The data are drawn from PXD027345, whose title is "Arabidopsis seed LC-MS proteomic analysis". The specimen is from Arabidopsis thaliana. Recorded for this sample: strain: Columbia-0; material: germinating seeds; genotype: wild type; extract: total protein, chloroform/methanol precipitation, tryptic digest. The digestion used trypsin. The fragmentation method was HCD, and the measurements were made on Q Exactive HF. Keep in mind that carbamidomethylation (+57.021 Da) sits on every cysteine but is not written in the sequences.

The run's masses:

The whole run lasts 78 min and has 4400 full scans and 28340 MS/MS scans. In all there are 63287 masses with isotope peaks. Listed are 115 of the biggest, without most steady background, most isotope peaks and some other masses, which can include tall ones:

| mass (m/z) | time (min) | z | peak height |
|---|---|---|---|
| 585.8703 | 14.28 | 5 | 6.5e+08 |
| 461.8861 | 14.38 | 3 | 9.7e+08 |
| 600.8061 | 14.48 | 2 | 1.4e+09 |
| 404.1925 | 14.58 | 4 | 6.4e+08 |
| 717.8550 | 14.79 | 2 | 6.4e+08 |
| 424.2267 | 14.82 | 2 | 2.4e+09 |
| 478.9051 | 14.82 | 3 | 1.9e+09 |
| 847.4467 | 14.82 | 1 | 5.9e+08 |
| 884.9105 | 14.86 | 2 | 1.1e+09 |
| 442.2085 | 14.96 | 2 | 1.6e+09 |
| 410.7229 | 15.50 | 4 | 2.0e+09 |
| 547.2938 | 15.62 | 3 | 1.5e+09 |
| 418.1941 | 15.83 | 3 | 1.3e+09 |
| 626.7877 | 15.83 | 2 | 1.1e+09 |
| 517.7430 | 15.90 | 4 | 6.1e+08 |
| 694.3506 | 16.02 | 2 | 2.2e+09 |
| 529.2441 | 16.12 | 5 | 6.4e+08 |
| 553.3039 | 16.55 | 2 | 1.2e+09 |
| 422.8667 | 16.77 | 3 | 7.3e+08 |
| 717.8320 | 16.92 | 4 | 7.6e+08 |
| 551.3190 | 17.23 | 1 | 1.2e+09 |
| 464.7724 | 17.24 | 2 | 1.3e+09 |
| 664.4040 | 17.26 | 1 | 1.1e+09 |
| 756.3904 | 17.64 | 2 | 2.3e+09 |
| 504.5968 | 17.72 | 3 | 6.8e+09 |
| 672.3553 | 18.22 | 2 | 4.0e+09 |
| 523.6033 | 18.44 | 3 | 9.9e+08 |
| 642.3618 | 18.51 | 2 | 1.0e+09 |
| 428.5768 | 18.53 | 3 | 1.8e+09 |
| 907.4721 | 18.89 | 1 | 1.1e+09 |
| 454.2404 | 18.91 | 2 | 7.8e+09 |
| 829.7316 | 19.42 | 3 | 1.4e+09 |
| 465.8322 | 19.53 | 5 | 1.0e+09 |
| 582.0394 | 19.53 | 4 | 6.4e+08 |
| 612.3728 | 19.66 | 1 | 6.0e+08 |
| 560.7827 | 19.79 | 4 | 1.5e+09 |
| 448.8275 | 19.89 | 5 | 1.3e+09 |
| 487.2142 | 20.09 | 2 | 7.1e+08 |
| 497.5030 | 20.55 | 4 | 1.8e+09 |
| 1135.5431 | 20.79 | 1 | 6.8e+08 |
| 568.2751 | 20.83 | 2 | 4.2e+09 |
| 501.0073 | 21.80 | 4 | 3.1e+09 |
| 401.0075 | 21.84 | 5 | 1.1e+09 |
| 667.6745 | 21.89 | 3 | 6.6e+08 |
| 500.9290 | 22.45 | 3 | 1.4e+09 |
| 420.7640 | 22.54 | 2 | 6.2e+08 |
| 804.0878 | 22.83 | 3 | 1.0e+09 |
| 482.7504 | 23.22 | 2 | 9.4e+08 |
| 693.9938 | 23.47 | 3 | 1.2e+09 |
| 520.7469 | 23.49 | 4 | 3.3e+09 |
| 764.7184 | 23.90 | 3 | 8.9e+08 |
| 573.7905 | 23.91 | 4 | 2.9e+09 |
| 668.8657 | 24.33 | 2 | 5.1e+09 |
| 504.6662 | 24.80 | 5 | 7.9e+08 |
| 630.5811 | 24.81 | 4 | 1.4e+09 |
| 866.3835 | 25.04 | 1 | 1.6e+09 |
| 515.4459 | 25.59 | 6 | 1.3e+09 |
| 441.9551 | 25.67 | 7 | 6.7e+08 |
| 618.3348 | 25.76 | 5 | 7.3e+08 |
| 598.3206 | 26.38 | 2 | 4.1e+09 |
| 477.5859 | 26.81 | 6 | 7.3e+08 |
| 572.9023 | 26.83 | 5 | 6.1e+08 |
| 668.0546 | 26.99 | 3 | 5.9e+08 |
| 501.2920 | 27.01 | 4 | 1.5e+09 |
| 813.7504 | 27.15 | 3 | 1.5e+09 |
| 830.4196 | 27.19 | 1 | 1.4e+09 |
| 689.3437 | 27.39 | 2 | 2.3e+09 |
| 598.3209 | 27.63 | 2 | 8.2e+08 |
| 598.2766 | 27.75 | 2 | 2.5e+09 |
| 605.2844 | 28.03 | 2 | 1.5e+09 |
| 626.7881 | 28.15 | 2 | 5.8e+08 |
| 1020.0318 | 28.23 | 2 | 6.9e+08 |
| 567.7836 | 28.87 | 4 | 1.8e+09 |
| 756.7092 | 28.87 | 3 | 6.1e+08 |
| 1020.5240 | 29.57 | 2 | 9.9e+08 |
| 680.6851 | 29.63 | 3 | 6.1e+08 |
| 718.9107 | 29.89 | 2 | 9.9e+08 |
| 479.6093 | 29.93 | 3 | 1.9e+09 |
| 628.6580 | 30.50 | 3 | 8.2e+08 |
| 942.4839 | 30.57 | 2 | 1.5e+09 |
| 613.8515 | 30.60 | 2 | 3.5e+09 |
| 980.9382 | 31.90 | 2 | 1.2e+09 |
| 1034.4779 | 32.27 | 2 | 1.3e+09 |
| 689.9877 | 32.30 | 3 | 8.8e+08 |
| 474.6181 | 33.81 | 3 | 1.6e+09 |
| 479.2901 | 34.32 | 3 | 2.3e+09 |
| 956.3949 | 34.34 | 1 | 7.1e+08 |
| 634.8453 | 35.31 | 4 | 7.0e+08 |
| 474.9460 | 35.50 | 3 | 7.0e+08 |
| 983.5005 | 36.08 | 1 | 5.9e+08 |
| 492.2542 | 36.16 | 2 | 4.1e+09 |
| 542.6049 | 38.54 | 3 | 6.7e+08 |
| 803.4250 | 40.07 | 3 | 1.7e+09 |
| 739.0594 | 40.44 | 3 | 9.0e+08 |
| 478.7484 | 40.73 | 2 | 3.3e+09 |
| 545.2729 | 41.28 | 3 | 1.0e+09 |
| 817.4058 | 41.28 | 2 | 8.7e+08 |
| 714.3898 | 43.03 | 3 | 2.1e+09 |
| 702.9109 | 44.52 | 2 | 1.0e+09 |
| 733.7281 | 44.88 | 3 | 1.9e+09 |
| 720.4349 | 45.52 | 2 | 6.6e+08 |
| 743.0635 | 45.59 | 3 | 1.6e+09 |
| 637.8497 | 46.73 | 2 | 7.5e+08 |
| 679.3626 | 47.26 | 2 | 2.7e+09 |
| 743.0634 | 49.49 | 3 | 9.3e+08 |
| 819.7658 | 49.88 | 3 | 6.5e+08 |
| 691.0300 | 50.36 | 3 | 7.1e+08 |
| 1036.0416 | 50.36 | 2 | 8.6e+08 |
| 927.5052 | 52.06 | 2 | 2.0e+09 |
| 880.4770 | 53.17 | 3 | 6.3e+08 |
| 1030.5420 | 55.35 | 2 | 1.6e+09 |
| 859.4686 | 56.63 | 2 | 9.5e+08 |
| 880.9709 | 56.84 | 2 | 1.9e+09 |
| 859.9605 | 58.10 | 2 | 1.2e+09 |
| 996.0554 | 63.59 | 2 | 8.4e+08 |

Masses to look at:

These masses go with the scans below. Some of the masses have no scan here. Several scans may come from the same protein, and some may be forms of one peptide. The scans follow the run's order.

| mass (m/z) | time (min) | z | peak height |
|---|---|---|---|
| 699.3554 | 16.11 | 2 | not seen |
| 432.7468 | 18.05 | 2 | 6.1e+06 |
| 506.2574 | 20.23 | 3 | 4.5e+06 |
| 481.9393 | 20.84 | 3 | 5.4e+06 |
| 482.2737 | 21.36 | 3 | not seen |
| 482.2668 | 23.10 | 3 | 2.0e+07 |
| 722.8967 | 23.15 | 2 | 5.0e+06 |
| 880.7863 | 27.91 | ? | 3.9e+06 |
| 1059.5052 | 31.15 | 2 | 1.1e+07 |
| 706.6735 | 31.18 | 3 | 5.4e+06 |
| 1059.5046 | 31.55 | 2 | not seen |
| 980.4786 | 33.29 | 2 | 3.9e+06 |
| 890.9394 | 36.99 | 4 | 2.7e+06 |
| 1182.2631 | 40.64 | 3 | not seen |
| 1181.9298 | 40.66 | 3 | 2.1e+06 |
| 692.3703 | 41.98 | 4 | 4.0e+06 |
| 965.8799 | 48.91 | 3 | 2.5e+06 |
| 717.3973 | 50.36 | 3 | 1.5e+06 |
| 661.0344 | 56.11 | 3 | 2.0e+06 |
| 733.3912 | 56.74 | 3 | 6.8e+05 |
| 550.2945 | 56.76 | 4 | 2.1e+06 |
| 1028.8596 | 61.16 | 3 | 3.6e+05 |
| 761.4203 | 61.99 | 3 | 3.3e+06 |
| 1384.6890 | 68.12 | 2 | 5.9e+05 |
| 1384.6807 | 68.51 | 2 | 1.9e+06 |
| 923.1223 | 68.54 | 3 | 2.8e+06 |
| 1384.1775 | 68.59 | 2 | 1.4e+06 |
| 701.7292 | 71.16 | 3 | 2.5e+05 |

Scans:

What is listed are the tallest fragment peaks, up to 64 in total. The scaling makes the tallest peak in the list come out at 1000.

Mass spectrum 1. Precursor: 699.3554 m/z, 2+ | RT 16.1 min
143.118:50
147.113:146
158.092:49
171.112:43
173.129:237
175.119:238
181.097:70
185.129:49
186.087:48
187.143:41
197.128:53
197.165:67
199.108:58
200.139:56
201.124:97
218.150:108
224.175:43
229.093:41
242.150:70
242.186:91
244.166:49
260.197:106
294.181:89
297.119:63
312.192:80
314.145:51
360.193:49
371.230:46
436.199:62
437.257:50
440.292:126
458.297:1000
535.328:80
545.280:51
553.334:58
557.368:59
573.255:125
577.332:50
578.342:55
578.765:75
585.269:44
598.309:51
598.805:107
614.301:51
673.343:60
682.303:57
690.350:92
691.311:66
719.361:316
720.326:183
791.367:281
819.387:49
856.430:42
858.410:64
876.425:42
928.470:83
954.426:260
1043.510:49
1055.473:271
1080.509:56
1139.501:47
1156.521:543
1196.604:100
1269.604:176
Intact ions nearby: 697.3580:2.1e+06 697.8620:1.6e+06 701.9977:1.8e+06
Putative peptide: KLTTYAFHTCR
Probability correct: 99%
Alternative assignments: none
Protein: Pollen Ole e 1 allergen and extensin family protein (At2g34700, A0A178W0Z3)
Fragment assignments:
158.092: y_1-NH3
175.119: y_1
224.175: b_2-H2O
242.186: b_2
436.199: y_3
573.255: y_4
578.765: y_9^2
690.350: precursor-H2O^2
720.326: y_5
791.367: y_6
954.426: y_7
1055.473: y_8
1139.501: y_9-NH3
1156.521: y_9
1269.604: y_10

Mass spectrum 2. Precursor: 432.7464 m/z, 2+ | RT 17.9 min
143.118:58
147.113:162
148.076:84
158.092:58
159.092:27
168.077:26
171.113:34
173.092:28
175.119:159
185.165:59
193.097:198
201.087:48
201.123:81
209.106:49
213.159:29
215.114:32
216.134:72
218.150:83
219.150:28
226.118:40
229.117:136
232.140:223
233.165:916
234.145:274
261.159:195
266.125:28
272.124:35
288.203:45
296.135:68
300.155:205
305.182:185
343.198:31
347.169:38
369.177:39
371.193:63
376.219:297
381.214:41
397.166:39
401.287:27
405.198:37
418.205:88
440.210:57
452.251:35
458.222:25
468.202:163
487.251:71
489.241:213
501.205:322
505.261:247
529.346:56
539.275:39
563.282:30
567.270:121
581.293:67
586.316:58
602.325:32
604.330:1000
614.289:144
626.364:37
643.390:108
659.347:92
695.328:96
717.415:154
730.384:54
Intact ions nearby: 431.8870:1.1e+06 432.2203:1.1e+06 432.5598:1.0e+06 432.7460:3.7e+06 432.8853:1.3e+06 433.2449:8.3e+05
Putative peptide: FIVEAASK
Probability correct: 85%
Alternative assignments: FLVEASAK - 5%
Fragment assignments, assuming the first:
147.113: y_1
173.092: int EA-CO
185.165: int IV-CO
201.087: int EA
201.123: int VE-CO
213.159: int IV
216.134: y_2-H2O
229.117: int VE
233.165: a_2
234.145: y_2
261.159: b_2
272.124: int EAA
300.155: int VEA
305.182: y_3
371.193: int VEAA
376.219: y_4
487.251: y_5-H2O
505.261: y_5
586.316: y_6-H2O
604.330: y_6
717.415: y_7

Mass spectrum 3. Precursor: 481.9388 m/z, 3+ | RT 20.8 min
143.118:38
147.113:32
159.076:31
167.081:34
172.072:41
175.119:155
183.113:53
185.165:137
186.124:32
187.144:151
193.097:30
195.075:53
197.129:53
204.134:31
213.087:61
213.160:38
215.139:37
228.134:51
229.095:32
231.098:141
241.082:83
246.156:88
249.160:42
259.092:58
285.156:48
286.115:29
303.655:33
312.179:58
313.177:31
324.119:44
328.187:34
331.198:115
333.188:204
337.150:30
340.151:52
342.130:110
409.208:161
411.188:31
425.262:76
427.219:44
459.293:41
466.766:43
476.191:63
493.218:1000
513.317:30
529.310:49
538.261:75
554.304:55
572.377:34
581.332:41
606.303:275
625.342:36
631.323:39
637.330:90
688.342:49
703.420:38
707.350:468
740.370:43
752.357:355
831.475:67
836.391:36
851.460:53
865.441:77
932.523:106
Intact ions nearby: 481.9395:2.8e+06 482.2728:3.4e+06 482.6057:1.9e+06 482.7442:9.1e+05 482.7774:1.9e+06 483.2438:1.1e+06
Putative peptide: LNNGITGAMLKPSK
Probability correct: 90%
Alternative assignments: none
Protein: Pollen Ole e 1 allergen and extensin family protein (At2g34700, A0A178W0Z3)
Fragment assignments:
147.113: y_1
228.134: b_2
331.198: y_3
459.293: y_4
466.766: y_9^2
572.377: y_5
703.420: y_6
831.475: y_8
932.523: y_9
Probably mixed in: VLDVYEAR (2+), giving y_1 175.119, b_2 213.160, y_2 246.156, b_3 328.187, y_4 538.261, y_5 637.330, y_6 752.357, y_7 865.441

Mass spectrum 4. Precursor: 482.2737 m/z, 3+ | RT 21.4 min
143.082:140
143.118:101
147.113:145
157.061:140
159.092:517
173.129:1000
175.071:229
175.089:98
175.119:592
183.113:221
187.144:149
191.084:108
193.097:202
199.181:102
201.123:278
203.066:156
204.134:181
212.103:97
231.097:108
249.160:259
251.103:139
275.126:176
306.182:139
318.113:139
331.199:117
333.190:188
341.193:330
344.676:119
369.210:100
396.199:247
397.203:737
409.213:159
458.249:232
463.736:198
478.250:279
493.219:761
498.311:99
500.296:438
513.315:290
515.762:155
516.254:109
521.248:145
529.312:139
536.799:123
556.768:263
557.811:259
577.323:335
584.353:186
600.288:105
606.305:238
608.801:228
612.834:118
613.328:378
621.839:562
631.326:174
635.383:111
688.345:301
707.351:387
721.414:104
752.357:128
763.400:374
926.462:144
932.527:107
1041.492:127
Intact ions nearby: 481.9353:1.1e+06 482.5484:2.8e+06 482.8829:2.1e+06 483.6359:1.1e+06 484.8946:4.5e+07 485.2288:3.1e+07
Putative peptide: no peptide assigned

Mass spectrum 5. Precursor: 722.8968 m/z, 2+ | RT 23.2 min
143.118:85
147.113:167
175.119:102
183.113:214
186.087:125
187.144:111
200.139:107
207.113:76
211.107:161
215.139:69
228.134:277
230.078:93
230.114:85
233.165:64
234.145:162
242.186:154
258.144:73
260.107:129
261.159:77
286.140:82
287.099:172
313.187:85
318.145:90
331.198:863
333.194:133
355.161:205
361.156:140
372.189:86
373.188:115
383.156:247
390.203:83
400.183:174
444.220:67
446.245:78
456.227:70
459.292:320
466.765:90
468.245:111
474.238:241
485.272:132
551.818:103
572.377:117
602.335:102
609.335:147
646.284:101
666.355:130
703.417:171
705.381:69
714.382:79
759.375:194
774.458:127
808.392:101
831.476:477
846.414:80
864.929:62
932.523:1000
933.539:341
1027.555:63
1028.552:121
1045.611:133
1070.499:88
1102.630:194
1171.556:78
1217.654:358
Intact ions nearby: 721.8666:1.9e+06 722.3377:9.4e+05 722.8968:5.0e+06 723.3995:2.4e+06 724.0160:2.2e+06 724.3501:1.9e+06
Compared with scan 3, this peptide measures about 0.98 Da heavier. The peaks in common include that scan's y_1, y_3, y_4, y_5, y_6, y_8, y_9 and y_9^2.
Putative peptide: LNN(deam)GITGAMLKPSK
Probability correct: 99%
Alternative assignments: none
Protein: Pollen Ole e 1 allergen and extensin family protein (At2g34700, A0A178W0Z3)
Fragment assignments:
147.113: y_1
187.144: int IT-CO
200.139: a_2
211.107: b_2-NH3
215.139: int IT
228.134: b_2
230.078: int NN(deam)
230.114: int TGA
234.145: y_2
242.186: int LK
260.107: int GAM
286.140: int N(deam)GI
287.099: int NN(deam)G
313.187: y_3-H2O
331.198: y_3
361.156: int TGAM
372.189: a_4
373.188: int GAML
383.156: b_4-NH3
400.183: b_4
459.292: y_4
466.765: y_9^2
551.818: y_11^2
572.377: y_5
609.335: y_12^2
666.355: y_13^2
703.417: y_6
714.382: precursor-NH3^2
774.458: y_7
831.476: y_8
932.523: y_9
1045.611: y_10
1102.630: y_11
1217.654: y_12

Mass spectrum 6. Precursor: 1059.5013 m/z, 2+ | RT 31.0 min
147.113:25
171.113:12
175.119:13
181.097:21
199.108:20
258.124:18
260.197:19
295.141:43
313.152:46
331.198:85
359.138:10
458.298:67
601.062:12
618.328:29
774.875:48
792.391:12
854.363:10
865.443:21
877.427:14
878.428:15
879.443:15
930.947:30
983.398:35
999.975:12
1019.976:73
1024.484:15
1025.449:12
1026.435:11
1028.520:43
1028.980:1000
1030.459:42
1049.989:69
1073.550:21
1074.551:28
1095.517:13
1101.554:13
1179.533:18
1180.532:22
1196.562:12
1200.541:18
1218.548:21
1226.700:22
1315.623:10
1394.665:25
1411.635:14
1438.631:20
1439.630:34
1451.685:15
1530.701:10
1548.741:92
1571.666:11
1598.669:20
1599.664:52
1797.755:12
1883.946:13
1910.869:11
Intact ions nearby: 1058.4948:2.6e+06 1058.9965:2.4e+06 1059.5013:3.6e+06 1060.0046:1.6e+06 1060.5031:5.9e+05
Putative peptide: AWPTNPGPTTATMTCTVPSK
Probability correct: 99%
Alternative assignments: none
Protein: Pollen Ole e 1 allergen and extensin family protein (At2g34700, A0A178W0Z3)
Fragment assignments:
147.113: y_1
258.124: b_2
331.198: y_3
774.875: y_15^2
792.391: y_7
930.947: y_18^2
1024.484: y_9
1095.517: y_10
1179.533: y_11-NH3
1180.532: y_11-NH3 isotope
1196.562: y_11
1394.665: y_13
1451.685: y_14
1548.741: y_15

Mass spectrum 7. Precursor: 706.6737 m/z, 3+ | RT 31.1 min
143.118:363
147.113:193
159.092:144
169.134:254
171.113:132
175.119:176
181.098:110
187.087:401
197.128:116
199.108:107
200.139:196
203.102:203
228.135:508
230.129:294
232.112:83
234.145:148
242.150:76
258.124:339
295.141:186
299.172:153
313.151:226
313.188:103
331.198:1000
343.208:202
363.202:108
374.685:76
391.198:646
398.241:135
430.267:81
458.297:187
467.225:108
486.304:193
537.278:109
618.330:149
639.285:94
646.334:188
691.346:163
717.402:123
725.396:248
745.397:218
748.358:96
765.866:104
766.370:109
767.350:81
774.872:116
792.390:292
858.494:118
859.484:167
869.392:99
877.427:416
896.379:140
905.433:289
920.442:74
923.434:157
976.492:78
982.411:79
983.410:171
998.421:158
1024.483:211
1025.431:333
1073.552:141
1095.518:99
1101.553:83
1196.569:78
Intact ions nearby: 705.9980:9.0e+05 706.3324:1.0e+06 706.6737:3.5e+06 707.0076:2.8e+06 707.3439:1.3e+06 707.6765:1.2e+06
Same neutral mass as scan 6, at another charge and at about the same time. Shared peaks include scan 6's b_2, y_1, y_3, y_7, y_9, y_10, y_11 and y_15^2.
Putative peptide: AWPTNPGPTTATMTCTVPSK
Probability correct: 99%
Alternative assignments: none
Protein: Pollen Ole e 1 allergen and extensin family protein (At2g34700, A0A178W0Z3)
Fragment assignments:
147.113: y_1
159.092: imm. W
230.129: a_2
234.145: y_2
258.124: b_2
295.141: int PTN-H2O
313.151: int PTN
313.188: y_3-H2O
331.198: y_3
430.267: y_4
467.225: int PTNPG
691.346: y_6
765.866: y_15-H2O^2
766.370: y_15-H2O^2 isotope
774.872: y_15^2
792.390: y_7
923.434: y_8
1024.483: y_9
1095.518: y_10
1196.569: y_11

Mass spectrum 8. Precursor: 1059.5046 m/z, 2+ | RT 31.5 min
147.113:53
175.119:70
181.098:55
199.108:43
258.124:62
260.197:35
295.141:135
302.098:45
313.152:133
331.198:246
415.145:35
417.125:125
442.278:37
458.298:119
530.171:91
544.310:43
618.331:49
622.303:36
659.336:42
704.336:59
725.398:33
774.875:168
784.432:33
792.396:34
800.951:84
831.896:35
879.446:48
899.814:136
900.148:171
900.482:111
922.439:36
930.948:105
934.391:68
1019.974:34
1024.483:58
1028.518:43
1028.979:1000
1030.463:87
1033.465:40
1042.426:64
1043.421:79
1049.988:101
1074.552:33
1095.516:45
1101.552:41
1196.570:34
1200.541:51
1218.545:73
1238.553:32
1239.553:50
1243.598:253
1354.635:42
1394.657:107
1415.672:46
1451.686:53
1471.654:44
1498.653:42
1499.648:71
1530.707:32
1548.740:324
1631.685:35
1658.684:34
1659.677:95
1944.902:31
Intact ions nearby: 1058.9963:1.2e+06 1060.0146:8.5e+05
The same neutral mass as scan 7, at another charge and at about the same time. The peaks in common include scan 7's b_2, y_1, y_3, y_7, y_9, y_10, y_11 and y_15^2.
Putative peptide: AWPTNPGPTTATMTCTVPSK
Probability correct: 99%
Alternative assignments: none
Protein: Pollen Ole e 1 allergen and extensin family protein (At2g34700, A0A178W0Z3)
Fragment assignments:
147.113: y_1
258.124: b_2
295.141: int PTN-H2O
313.152: int PTN
331.198: y_3
774.875: y_15^2
792.396: y_7
831.896: y_16^2
922.439: b_9
930.948: y_18^2
1024.483: y_9
1095.516: y_10
1196.570: y_11
1394.657: y_13
1451.686: y_14
1548.740: y_15

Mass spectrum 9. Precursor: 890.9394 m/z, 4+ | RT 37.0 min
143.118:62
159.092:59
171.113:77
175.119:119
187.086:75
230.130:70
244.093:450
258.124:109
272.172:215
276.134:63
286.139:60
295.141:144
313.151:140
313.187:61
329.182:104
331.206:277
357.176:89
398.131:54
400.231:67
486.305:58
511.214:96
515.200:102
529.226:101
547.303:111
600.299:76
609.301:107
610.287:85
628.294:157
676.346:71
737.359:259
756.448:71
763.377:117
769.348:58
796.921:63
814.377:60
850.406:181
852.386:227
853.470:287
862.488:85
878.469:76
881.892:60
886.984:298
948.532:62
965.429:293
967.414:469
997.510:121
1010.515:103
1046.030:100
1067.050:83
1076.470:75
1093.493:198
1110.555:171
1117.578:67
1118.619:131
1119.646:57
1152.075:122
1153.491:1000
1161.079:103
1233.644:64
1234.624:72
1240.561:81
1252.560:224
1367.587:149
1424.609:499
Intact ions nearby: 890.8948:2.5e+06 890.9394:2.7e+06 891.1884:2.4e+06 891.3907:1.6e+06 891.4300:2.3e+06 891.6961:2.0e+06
Putative peptide: AWPTN(deam)PGPTTATMTCTVPSKLNN(deam)GITGAM(ox)LKPSK
Probability correct: 40%
Alternative assignments: AWPTNPGPTTATMTCTVPSKLNN(deam)GITGAM(ox)LKPSK isolated at M+1 - 10%
Protein: Pollen Ole e 1 allergen and extensin family protein (At2g34700, A0A178W0Z3), if the peptide is right
Fragment assignments, assuming the first:
159.092: imm. W
230.130: a_2
258.124: b_2
313.187: y_3-H2O
878.469: y_17-NH3^2
886.984: y_17^2
948.532: y_9
997.510: y_29^3
1067.050: y_20^2
1117.578: y_21^2
1118.619: y_11
1233.644: y_12

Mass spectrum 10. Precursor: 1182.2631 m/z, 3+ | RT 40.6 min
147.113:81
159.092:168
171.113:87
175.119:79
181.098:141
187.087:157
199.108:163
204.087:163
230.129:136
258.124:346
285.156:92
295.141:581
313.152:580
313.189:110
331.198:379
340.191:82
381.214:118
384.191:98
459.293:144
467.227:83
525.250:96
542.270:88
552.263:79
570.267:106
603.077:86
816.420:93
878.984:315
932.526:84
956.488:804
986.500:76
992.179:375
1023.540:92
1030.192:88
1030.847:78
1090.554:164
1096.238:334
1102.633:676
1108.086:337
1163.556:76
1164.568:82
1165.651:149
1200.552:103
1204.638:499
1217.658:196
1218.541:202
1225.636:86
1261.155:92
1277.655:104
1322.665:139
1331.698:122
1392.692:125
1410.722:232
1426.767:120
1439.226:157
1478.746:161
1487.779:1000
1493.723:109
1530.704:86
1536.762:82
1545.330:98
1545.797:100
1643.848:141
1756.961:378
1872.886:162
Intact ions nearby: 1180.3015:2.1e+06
Putative peptide: AWPTNPGPTTATMTCTVPSKLNN(deam)GITGAMLKPSK isolated at M+1
Probability correct: 90%
Alternative assignments: none
Protein: Pollen Ole e 1 allergen and extensin family protein (At2g34700, A0A178W0Z3)
Fragment assignments:
147.113: y_1
159.092: imm. W
171.113: int GI
181.098: int PT-H2O
199.108: int PT
230.129: a_2
258.124: b_2
295.141: int PTN-H2O
313.152: int PTN
313.189: y_3-H2O
331.198: y_3
459.293: y_4
467.227: int PTNPG
542.270: a_5
552.263: b_5-H2O
570.267: b_5
878.984: y_17^2
932.526: y_9
1102.633: y_11
1217.658: y_12
1225.636: y_23^2
1261.155: y_24^2
1331.698: y_13
1410.722: y_27^2
1426.767: y_14-H2O
1439.226: y_28^2
1478.746: y_29-H2O^2
1643.848: y_32^2
1756.961: y_17

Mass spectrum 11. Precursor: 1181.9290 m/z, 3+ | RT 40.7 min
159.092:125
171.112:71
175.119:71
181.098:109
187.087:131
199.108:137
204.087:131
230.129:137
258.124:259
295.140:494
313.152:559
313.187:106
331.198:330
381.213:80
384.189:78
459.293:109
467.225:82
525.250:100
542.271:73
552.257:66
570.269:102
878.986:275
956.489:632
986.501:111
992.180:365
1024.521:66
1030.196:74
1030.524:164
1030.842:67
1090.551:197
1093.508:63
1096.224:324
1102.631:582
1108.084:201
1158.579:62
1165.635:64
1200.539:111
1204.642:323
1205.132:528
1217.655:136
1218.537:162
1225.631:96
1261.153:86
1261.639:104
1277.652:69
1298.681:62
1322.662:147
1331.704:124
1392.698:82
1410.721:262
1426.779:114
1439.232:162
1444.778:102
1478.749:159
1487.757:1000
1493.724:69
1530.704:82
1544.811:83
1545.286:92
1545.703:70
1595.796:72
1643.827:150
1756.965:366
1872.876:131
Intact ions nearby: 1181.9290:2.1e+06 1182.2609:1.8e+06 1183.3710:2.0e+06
Against scan 5, this peptide measures about 2098.99 Da heavier. Shared peaks include scan 5's y_3, y_4, y_11 and y_12.
Putative peptide: AWPTNPGPTTATMTCTVPSKLNN(deam)GITGAMLKPSK
Probability correct: 90%
Alternative assignments: none
Protein: Pollen Ole e 1 allergen and extensin family protein (At2g34700, A0A178W0Z3)
Fragment assignments:
159.092: imm. W
171.112: int GI
181.098: int PT-H2O
199.108: int PT
230.129: a_2
258.124: b_2
295.140: int PTN-H2O
313.152: int PTN
313.187: y_3-H2O
331.198: y_3
459.293: y_4
467.225: int PTNPG
542.271: a_5
552.257: b_5-H2O
570.269: b_5
878.986: y_17^2
1096.224: y_32^3
1102.631: y_11
1217.655: y_12
1225.631: y_23^2
1261.153: y_24^2
1331.704: y_13
1410.721: y_27^2
1426.779: y_14-H2O
1439.232: y_28^2
1444.778: y_14
1478.749: y_29-H2O^2
1487.757: y_29^2
1643.827: y_32^2
1756.965: y_17

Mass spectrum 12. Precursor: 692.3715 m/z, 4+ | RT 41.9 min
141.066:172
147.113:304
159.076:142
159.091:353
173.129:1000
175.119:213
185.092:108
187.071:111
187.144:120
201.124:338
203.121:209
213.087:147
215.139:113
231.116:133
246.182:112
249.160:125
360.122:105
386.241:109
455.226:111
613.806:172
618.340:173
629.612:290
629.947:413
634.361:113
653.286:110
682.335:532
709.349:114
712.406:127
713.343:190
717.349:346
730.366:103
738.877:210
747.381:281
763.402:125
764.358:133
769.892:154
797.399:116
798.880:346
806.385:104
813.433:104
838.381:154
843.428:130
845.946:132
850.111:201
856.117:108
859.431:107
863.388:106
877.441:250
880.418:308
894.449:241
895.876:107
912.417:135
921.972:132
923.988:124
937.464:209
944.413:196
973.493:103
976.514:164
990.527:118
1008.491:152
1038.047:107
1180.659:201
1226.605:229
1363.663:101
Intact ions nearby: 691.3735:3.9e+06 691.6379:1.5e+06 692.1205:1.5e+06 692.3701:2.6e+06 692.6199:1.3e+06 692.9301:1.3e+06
Putative peptide: TVQSFKDLGVTILHGDLNDHESLVK isolated at M+1
Probability correct: 90%
Alternative assignments: none
Protein: Isoflavone reductase homolog P3 (At1g75280, P52577)
Fragment assignments:
147.113: y_1
173.129: a_2
201.124: b_2
215.139: y_4-NH3^2
246.182: y_2
455.226: y_12^3
613.806: y_11^2
682.335: y_12^2
712.406: y_6
730.366: y_13-NH3^2
738.877: y_13^2
845.946: y_15^2
923.988: y_17^2
976.514: b_9
1038.047: y_19^2
1226.605: y_11
1363.663: y_12

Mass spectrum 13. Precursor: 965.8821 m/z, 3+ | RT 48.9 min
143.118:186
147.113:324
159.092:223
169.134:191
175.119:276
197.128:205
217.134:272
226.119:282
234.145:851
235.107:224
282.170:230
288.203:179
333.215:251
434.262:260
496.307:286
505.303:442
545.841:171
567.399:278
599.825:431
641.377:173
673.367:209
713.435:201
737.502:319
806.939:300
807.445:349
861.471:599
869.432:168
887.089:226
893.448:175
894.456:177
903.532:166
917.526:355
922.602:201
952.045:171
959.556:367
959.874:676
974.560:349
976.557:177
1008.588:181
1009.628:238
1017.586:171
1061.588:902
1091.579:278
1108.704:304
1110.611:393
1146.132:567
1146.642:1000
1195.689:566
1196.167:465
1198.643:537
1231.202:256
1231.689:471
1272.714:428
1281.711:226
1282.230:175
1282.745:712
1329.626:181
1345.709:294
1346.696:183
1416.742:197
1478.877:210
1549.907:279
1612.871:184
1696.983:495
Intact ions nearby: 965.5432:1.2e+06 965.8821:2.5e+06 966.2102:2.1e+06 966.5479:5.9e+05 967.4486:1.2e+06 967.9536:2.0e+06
Putative peptide: RIALIGLGQSVSSPVAFHSLGEAVATVSK isolated at M+1
Probability correct: 99%
Alternative assignments: none
Protein: Leucine aminopeptidase 1 (LAP1, P30184)
Fragment assignments:
147.113: y_1
169.134: int PV-CO
197.128: int PV
234.145: y_2
333.215: y_3
434.262: y_4
496.307: b_10-H2O^2
505.303: y_5
545.841: b_11-H2O^2
567.399: b_5
599.825: y_12^2
673.367: y_13^2
737.502: b_7
806.939: y_16^2
807.445: y_16^2 isotope
861.471: y_9
917.526: b_18^2
952.045: b_19-H2O^2
959.556: precursor-H2O^3
959.874: precursor-NH3^3
974.560: y_10
1008.588: b_20-H2O^2
1009.628: b_10
1017.586: b_20^2
1061.588: y_11
1108.704: b_11
1110.611: b_22^2
1146.132: b_23^2
1146.642: b_23^2 isotope
1198.643: y_12
1231.202: b_25^2
1272.714: b_26-H2O^2
1281.711: b_26^2
1282.745: b_13
1345.709: y_13
1416.742: y_14
1478.877: b_15
1549.907: b_16
1612.871: y_16
1696.983: b_17

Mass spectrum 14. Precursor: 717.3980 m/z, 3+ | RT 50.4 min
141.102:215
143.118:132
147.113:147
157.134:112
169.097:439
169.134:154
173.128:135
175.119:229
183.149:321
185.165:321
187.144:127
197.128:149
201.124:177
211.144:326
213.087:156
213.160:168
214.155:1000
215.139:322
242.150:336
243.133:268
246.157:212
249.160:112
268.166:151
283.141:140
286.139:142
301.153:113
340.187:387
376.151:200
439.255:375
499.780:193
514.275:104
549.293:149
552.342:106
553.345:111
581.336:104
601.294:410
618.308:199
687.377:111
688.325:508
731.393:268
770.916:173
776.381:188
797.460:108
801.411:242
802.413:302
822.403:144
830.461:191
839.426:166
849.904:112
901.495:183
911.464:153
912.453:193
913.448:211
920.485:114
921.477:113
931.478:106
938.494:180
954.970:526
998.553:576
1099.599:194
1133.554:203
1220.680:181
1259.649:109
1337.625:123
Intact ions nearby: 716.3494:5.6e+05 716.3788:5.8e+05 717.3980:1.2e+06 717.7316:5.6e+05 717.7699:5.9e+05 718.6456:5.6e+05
Putative peptide: ELINSPANVLTPAVLAEEAAK
Probability correct: 99%
Alternative assignments: none
Protein: Leucine aminopeptidase 1 (LAP1, P30184)
Fragment assignments:
147.113: y_1
201.124: y_2-NH3
215.139: a_2
243.133: b_2
268.166: int PAV
283.141: int PAN
499.780: y_10^2
618.308: y_6
731.393: y_7
822.403: b_8-NH3
830.461: y_8
839.426: b_8
901.495: y_9
920.485: b_9-H2O
938.494: b_9
998.553: y_10
1099.599: y_11

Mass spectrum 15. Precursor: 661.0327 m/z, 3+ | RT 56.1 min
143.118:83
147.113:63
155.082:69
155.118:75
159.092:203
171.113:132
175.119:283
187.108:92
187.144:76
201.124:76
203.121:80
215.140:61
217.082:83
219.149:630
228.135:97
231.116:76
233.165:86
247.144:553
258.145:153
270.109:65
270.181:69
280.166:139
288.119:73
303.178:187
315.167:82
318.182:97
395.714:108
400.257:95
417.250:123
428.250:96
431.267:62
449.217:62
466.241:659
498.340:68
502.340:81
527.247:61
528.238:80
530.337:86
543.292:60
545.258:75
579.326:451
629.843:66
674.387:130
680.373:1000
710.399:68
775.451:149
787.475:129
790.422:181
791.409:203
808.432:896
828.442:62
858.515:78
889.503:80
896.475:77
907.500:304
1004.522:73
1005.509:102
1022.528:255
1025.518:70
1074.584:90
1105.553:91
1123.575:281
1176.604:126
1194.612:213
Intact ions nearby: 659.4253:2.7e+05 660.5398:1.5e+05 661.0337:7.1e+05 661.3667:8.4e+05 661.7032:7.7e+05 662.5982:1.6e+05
Putative peptide: VFIGLSGLATDVQTLYQR
Probability correct: 99%
Alternative assignments: none
Protein: Proteasome subunit beta type-3-A (PBC1, Q9XI05)
Fragment assignments:
143.118: int IG-CO
171.113: int IG
175.119: y_1
187.144: int TL-CO
201.124: int LS
215.140: int TL
217.082: int TD
219.149: a_2
228.135: int VQ
247.144: b_2
258.145: int GLS
270.109: int ATD-H2O
288.119: int ATD
303.178: y_2
315.167: int GLSG
318.182: int FIG
395.714: y_6-H2O^2
417.250: b_4
431.267: int FIGL
449.217: y_3-NH3
466.241: y_3
502.340: a_5
530.337: b_5
579.326: y_4
674.387: b_7
680.373: y_5
787.475: b_8
790.422: y_6-H2O
791.409: y_6-NH3
808.432: y_6
858.515: b_9
907.500: y_7
1004.522: y_8-H2O
1005.509: y_8-NH3
1022.528: y_8
1074.584: b_11
1123.575: y_9
1176.604: y_10-H2O
1194.612: y_10

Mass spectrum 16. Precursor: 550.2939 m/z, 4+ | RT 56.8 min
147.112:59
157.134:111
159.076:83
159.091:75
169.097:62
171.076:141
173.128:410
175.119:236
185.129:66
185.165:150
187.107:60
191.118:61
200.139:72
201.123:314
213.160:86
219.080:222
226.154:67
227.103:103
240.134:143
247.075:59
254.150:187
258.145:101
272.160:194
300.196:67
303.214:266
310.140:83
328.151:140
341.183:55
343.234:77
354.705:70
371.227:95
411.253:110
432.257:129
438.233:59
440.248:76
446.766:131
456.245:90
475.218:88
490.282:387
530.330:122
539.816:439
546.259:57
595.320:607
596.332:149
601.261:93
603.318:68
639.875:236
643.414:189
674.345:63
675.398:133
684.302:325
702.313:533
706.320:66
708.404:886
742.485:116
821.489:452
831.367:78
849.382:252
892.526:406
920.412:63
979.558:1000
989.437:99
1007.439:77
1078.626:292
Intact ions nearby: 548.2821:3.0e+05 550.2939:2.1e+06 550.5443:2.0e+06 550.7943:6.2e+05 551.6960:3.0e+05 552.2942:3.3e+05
Putative peptide: DMKPETFASLVSAILYEKR
Probability correct: 99%
Alternative assignments: none
Protein: Proteasome subunit beta type-3-A (PBC1, Q9XI05) (or a close relative)
Fragment assignments:
157.134: int AI-CO
159.076: int AS
169.097: int VS-H2O
173.128: int SL-CO
175.119: y_1
185.129: int AI
185.165: int LV-CO
187.107: int VS
201.123: int SL
213.160: int LV
219.080: a_2
226.154: int KP
227.103: int PE
240.134: int EK-H2O
247.075: b_2
254.150: int ASL-H2O
258.145: int EK
272.160: int ASL
303.214: y_2
310.140: int PET-H2O
328.151: int PET
354.705: y_5^2
371.227: int ASLV
432.257: y_3
446.766: y_7^2
456.245: int KPET
475.218: int PETF
490.282: y_8^2
539.816: y_9^2
546.259: int PETFA
595.320: y_4
601.261: b_5
639.875: y_11^2
675.398: y_12^2
684.302: b_6-H2O
702.313: b_6
708.404: y_5
821.489: y_6
831.367: b_7-H2O
849.382: b_7
892.526: y_7
920.412: b_8
979.558: y_8
989.437: b_9-H2O
1078.626: y_9

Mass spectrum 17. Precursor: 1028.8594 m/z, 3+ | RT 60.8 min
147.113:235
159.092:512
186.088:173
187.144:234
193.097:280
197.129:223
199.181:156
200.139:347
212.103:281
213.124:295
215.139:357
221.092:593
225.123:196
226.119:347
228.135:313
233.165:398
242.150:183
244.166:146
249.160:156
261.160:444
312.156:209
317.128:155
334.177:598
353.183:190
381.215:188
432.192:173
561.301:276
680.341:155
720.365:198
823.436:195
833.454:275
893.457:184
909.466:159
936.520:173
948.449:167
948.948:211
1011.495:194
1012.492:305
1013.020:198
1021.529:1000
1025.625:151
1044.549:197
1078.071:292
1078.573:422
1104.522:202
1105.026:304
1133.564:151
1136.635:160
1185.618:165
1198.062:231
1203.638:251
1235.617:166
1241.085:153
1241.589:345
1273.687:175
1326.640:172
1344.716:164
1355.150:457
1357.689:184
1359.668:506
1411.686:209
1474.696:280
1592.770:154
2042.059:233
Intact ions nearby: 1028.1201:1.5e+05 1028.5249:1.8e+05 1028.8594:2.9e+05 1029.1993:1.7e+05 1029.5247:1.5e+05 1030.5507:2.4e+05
Putative peptide: ELQPSLEGHVLPNPVDPESYMVMLVYK
Probability correct: 60%
Alternative assignments: none
Protein: Xylulose kinase 2 (XK2, Q949W8), if the peptide is right
Fragment assignments:
147.113: y_1
215.139: a_2
225.123: b_2-H2O
353.183: b_3-H2O
680.341: y_11^2
1011.495: b_19-NH3^2
1133.564: y_9
1185.618: b_11-H2O
1203.638: b_11
1357.689: y_24^2
1359.668: y_11
1474.696: y_12
Probably mixed in: GYLYSGGMVLPQWTANAHTVLYVTGGQAK (3+), giving b_2 221.092, b_3 334.177, y_6 561.301, y_8 823.436, y_9 936.520, y_11 1136.635, y_12 1273.687, y_19 2042.059

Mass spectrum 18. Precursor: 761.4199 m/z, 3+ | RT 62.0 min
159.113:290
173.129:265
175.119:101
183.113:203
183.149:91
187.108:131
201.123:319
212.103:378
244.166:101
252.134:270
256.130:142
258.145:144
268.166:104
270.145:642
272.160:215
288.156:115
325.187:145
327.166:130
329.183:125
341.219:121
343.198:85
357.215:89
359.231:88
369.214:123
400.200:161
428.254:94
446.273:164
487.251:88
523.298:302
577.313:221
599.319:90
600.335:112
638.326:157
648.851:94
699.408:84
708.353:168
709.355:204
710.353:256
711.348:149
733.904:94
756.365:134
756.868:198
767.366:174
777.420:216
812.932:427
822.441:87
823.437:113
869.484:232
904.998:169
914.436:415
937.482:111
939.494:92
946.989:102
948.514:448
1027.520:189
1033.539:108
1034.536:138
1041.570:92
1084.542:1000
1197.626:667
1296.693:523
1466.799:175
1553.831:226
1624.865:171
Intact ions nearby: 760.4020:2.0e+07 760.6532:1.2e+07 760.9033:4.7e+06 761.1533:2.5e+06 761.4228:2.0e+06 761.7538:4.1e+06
Putative peptide: LSSVSALASGIVLGLFEDGRYK
Probability correct: 99%
Alternative assignments: none
Protein: Leucine aminopeptidase 1 (LAP1, P30184)
Fragment assignments:
159.113: int SV-CO
173.129: a_2
183.113: b_2-H2O
187.108: int SV
201.123: b_2
258.145: int VSA
270.145: b_3-H2O
272.160: int SAL
288.156: b_3
329.183: int LASG
343.198: int SALA
357.215: int SGIV
369.214: b_4-H2O
523.298: y_4
599.319: y_10^2
638.326: y_5
648.851: y_11^2
733.904: y_13^2
767.366: y_6
777.420: y_14^2
812.932: y_15^2
869.484: y_16^2
904.998: y_17^2
914.436: y_7
948.514: y_18^2
1027.520: y_8
1041.570: y_20^2
1084.542: y_9
1197.626: y_10
1296.693: y_11
1466.799: y_13
1553.831: y_14
1624.865: y_15

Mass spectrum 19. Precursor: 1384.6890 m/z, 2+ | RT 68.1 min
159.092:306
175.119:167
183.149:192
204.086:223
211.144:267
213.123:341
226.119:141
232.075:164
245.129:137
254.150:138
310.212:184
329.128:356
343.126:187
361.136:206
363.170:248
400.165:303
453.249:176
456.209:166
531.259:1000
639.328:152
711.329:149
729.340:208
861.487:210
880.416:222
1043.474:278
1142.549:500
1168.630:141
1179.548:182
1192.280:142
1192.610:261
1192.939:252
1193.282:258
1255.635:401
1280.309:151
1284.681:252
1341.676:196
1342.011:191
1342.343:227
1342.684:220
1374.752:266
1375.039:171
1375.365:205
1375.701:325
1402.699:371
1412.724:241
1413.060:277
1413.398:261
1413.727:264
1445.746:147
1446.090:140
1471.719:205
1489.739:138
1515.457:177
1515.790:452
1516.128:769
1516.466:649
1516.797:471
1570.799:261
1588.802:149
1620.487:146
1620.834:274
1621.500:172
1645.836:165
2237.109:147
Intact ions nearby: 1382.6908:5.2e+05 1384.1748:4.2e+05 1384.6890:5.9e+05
Putative peptide: TINIGEHDYVLFSVGPFAFEPACAL isolated at M+1
Probability correct: 90%
Alternative assignments: none
Protein: Pollen Ole e 1 allergen and extensin family protein (At2g34700, A0A178W0Z3)
Fragment assignments:
254.150: int VGP
329.128: int PAC
363.170: y_3
400.165: int PACA
531.259: y_5
880.416: b_8
1043.474: b_9
1142.549: b_10
1179.548: y_11
1255.635: b_11
1402.699: b_12
1471.719: b_13-H2O
1489.739: b_13
1570.799: b_14-H2O
1588.802: b_14
1645.836: b_15
2237.109: b_20

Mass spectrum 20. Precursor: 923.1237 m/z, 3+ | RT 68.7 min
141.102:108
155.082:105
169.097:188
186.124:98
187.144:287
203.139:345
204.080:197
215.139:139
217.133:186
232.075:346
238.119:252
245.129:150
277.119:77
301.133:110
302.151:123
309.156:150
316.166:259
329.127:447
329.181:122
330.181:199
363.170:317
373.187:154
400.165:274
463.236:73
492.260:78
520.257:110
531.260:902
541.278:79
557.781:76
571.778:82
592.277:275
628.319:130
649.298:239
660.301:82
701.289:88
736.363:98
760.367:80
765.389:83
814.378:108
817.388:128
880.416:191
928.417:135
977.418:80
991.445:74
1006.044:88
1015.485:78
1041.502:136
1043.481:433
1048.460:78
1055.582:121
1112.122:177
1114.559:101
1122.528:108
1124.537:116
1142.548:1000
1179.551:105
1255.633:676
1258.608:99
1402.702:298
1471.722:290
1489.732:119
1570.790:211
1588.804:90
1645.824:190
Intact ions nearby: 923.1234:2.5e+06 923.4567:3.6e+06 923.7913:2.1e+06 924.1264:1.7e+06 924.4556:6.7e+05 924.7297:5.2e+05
Putative peptide: TINIGEHDYVLFSVGPFAFEPACAL
Probability correct: 99%
Alternative assignments: none
Protein: Pollen Ole e 1 allergen and extensin family protein (At2g34700, A0A178W0Z3)
Fragment assignments:
141.102: int PA-CO
155.082: int GP
169.097: int PA
187.144: a_2
203.139: y_2
204.080: int AC-CO
215.139: b_2
217.133: int PF-CO
232.075: int AC
245.129: int PF
277.119: int FE
302.151: int GPF
316.166: int PFA
329.127: int PAC
329.181: b_3
363.170: y_3
373.187: int GPFA
400.165: int PACA
463.236: int PFAF
531.260: y_5
571.778: b_10^2
592.277: int PFAFE
660.301: y_6
736.363: b_13-H2O^2
765.389: b_7
880.416: b_8
1015.485: a_9
1043.481: b_9
1114.559: a_10
1122.528: y_10
1124.537: b_10-H2O
1142.548: b_10
1179.551: y_11
1255.633: b_11
1402.702: b_12
1471.722: b_13-H2O
1489.732: b_13
1570.790: b_14-H2O
1588.804: b_14
1645.824: b_15

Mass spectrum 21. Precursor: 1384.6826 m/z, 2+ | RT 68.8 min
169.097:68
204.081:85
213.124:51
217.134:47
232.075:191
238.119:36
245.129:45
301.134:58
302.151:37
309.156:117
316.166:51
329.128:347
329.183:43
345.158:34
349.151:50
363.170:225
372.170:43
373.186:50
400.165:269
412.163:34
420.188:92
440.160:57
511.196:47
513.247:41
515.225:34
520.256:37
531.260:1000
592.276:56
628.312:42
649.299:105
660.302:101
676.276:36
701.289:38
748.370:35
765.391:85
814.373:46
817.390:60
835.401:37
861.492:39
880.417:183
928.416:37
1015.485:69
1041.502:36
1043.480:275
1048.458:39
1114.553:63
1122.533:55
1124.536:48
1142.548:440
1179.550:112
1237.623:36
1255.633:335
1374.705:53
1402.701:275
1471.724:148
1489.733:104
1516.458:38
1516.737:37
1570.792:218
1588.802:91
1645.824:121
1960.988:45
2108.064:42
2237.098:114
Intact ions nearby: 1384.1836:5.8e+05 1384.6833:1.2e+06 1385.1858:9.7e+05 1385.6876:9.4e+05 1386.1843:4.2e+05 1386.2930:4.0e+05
Putative peptide: TINIGEHDYVLFSVGPFAFEPACAL isolated at M+1
Probability correct: 99%
Alternative assignments: none
Protein: Pollen Ole e 1 allergen and extensin family protein (At2g34700, A0A178W0Z3)
Fragment assignments:
169.097: int PA
204.081: int AC-CO
217.134: int PF-CO
232.075: int AC
245.129: int PF
302.151: int GPF
316.166: int PFA
329.128: int PAC
329.183: b_3
345.158: y_3-H2O
363.170: y_3
373.186: int GPFA
400.165: int PACA
515.225: int HDYV
531.260: y_5
592.276: int PFAFE
660.302: y_6
748.370: b_7-NH3
765.391: b_7
880.417: b_8
1015.485: a_9
1043.480: b_9
1114.553: a_10
1122.533: y_10
1124.536: b_10-H2O
1142.548: b_10
1179.550: y_11
1237.623: b_11-H2O
1255.633: b_11
1374.705: a_12
1402.701: b_12
1471.724: b_13-H2O
1489.733: b_13
1570.792: b_14-H2O
1588.802: b_14
1645.824: b_15
1960.988: b_18
2108.064: b_19
2237.098: b_20

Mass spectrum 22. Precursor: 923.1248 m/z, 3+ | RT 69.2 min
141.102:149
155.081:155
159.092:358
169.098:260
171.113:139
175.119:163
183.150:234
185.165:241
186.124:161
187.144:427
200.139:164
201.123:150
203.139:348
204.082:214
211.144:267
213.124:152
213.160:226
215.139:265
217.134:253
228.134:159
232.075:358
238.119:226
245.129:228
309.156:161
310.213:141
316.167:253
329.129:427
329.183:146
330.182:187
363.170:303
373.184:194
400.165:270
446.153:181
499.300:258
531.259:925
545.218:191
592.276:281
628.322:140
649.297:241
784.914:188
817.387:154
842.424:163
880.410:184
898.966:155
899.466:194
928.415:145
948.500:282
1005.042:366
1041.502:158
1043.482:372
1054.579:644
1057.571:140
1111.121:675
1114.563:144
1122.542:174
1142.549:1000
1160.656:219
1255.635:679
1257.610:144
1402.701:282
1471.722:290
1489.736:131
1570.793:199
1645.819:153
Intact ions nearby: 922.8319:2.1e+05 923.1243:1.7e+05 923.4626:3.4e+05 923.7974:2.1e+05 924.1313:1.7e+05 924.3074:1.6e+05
Same precursor as scan 20. The peaks in common include that scan's b_10, b_11, b_12, b_13, b_15, y_2, y_3 and y_5.
Putative peptide: TINIGEHDYVLFSVGPFAFEPACAL
Probability correct: 99%
Alternative assignments: none
Protein: Pollen Ole e 1 allergen and extensin family protein (At2g34700, A0A178W0Z3)
Fragment assignments:
187.144: a_2
203.139: y_2
215.139: b_2
316.167: int PFA
329.129: int PAC
329.183: b_3
363.170: y_3
400.165: int PACA
531.259: y_5
592.276: int PFAFE
880.410: b_8
1043.482: b_9
1142.549: b_10
1255.635: b_11
1402.701: b_12
1471.722: b_13-H2O
1489.736: b_13
1570.793: b_14-H2O
1645.819: b_15

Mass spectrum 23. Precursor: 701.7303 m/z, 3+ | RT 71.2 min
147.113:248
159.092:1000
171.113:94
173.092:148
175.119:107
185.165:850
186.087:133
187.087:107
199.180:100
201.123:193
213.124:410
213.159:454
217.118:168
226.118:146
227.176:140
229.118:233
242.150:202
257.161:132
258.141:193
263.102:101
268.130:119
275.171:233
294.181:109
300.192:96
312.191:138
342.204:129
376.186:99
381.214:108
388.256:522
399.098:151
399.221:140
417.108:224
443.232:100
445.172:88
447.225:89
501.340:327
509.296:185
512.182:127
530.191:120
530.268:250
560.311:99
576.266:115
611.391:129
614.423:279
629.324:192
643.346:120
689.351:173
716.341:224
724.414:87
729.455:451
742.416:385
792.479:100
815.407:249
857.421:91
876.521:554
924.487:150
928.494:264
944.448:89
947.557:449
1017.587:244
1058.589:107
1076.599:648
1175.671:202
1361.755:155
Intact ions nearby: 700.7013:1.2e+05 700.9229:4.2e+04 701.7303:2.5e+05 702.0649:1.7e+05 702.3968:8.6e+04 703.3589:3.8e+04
Putative peptide: IVSPTLMWVEAFDLILQK
Probability correct: 45%
Alternative assignments: IVSPTIMWVEAFDLILQK - 45%
Protein: Xylulose kinase 2 (XK2, Q949W8)
Fragment assignments, assuming the first:
147.113: y_1
159.092: imm. W
185.165: a_2
199.180: int LI-CO
201.123: int VE-CO
213.159: b_2
227.176: int LI
229.118: int VE
242.150: int LQ
257.161: y_2-H2O
263.102: int FD
275.171: y_2
294.181: int PTL-H2O
300.192: b_3
312.191: int PTL
342.204: int DLI
376.186: int FDL
388.256: y_3
399.221: int SPTL
443.232: int PTLM
447.225: int VEAF
501.340: y_4
614.423: y_5
729.455: y_6
742.416: b_7
876.521: y_7
928.494: b_8
947.557: y_8
1058.589: y_9-H2O
1076.599: y_9
1175.671: y_10
1361.755: y_11

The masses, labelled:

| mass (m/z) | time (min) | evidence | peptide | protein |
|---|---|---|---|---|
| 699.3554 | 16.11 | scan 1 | KLTTYAFHTCR | Pollen Ole e 1 allergen and extensin family protein (A0A178W0Z3) |
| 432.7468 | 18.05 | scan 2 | FIVEAASK | - |
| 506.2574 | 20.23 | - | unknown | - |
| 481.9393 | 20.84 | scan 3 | LNNGITGAMLKPSK | Pollen Ole e 1 allergen and extensin family protein (A0A178W0Z3) |
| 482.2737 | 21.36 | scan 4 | unknown | - |
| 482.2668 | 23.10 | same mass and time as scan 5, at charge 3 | LNN(deam)GITGAMLKPSK | Pollen Ole e 1 allergen and extensin family protein (A0A178W0Z3) |
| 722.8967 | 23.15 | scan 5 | LNN(deam)GITGAMLKPSK | Pollen Ole e 1 allergen and extensin family protein (A0A178W0Z3) |
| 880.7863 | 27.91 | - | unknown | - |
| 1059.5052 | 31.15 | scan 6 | AWPTNPGPTTATMTCTVPSK | Pollen Ole e 1 allergen and extensin family protein (A0A178W0Z3) |
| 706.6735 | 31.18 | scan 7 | AWPTNPGPTTATMTCTVPSK | Pollen Ole e 1 allergen and extensin family protein (A0A178W0Z3) |
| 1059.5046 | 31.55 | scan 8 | AWPTNPGPTTATMTCTVPSK | Pollen Ole e 1 allergen and extensin family protein (A0A178W0Z3) |
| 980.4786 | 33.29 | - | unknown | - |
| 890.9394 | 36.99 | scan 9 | AWPTN(deam)PGPTTATMTCTVPSKLNN(deam)GITGAM(ox)LKPSK (only a guess) | Pollen Ole e 1 allergen and extensin family protein (A0A178W0Z3), if the peptide is right |
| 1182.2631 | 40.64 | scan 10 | AWPTNPGPTTATMTCTVPSKLNN(deam)GITGAMLKPSK isolated at M+1 | Pollen Ole e 1 allergen and extensin family protein (A0A178W0Z3) |
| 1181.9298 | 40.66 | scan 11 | AWPTNPGPTTATMTCTVPSKLNN(deam)GITGAMLKPSK | Pollen Ole e 1 allergen and extensin family protein (A0A178W0Z3) |
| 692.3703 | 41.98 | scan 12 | TVQSFKDLGVTILHGDLNDHESLVK isolated at M+1 | At1g75280 |
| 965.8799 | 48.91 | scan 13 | RIALIGLGQSVSSPVAFHSLGEAVATVSK isolated at M+1 | LAP1 |
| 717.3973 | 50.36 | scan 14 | ELINSPANVLTPAVLAEEAAK | LAP1 |
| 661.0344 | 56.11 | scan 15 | VFIGLSGLATDVQTLYQR | PBC1 |
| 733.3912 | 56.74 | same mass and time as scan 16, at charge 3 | DMKPETFASLVSAILYEKR | PBC1 (or a close relative) |
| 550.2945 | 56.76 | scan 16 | DMKPETFASLVSAILYEKR | PBC1 (or a close relative) |
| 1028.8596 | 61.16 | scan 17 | ELQPSLEGHVLPNPVDPESYMVMLVYK (uncertain) | XK2, if the peptide is right |
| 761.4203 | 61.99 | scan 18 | LSSVSALASGIVLGLFEDGRYK | LAP1 |
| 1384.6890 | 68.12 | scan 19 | TINIGEHDYVLFSVGPFAFEPACAL isolated at M+1 | Pollen Ole e 1 allergen and extensin family protein (A0A178W0Z3) |
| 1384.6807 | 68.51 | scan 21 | TINIGEHDYVLFSVGPFAFEPACAL isolated at M+1 | Pollen Ole e 1 allergen and extensin family protein (A0A178W0Z3) |
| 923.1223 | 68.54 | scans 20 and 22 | TINIGEHDYVLFSVGPFAFEPACAL | Pollen Ole e 1 allergen and extensin family protein (A0A178W0Z3) |
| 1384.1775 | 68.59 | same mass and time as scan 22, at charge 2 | TINIGEHDYVLFSVGPFAFEPACAL | Pollen Ole e 1 allergen and extensin family protein (A0A178W0Z3) |
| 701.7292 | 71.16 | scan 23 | IVSPTLMWVEAFDLILQK (I or L uncertain) | XK2 |

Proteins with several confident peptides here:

- Scans 1, 3, 5, 6, 7, 8, 10, 11, 19, 20, 21 and 22: 5 peptides of Pollen Ole e 1 allergen and extensin family protein (At2g34700, A0A178W0Z3). These scans cover residues 106-175 of its 175 residues. Scan 9 may belong here too.
- Scans 13, 14 and 18: 3 peptides of Leucine aminopeptidase 1 (LAP1, P30184). These scans cover residues 96-124, 145-166 and 207-227 of its 520 residues.
- Scans 15 and 16: 2 peptides of Proteasome subunit beta type-3-A (PBC1, Q9XI05). These scans cover residues 49-66 and 81-99 of its 204 residues. 1 of the peptides could also come from a close relative.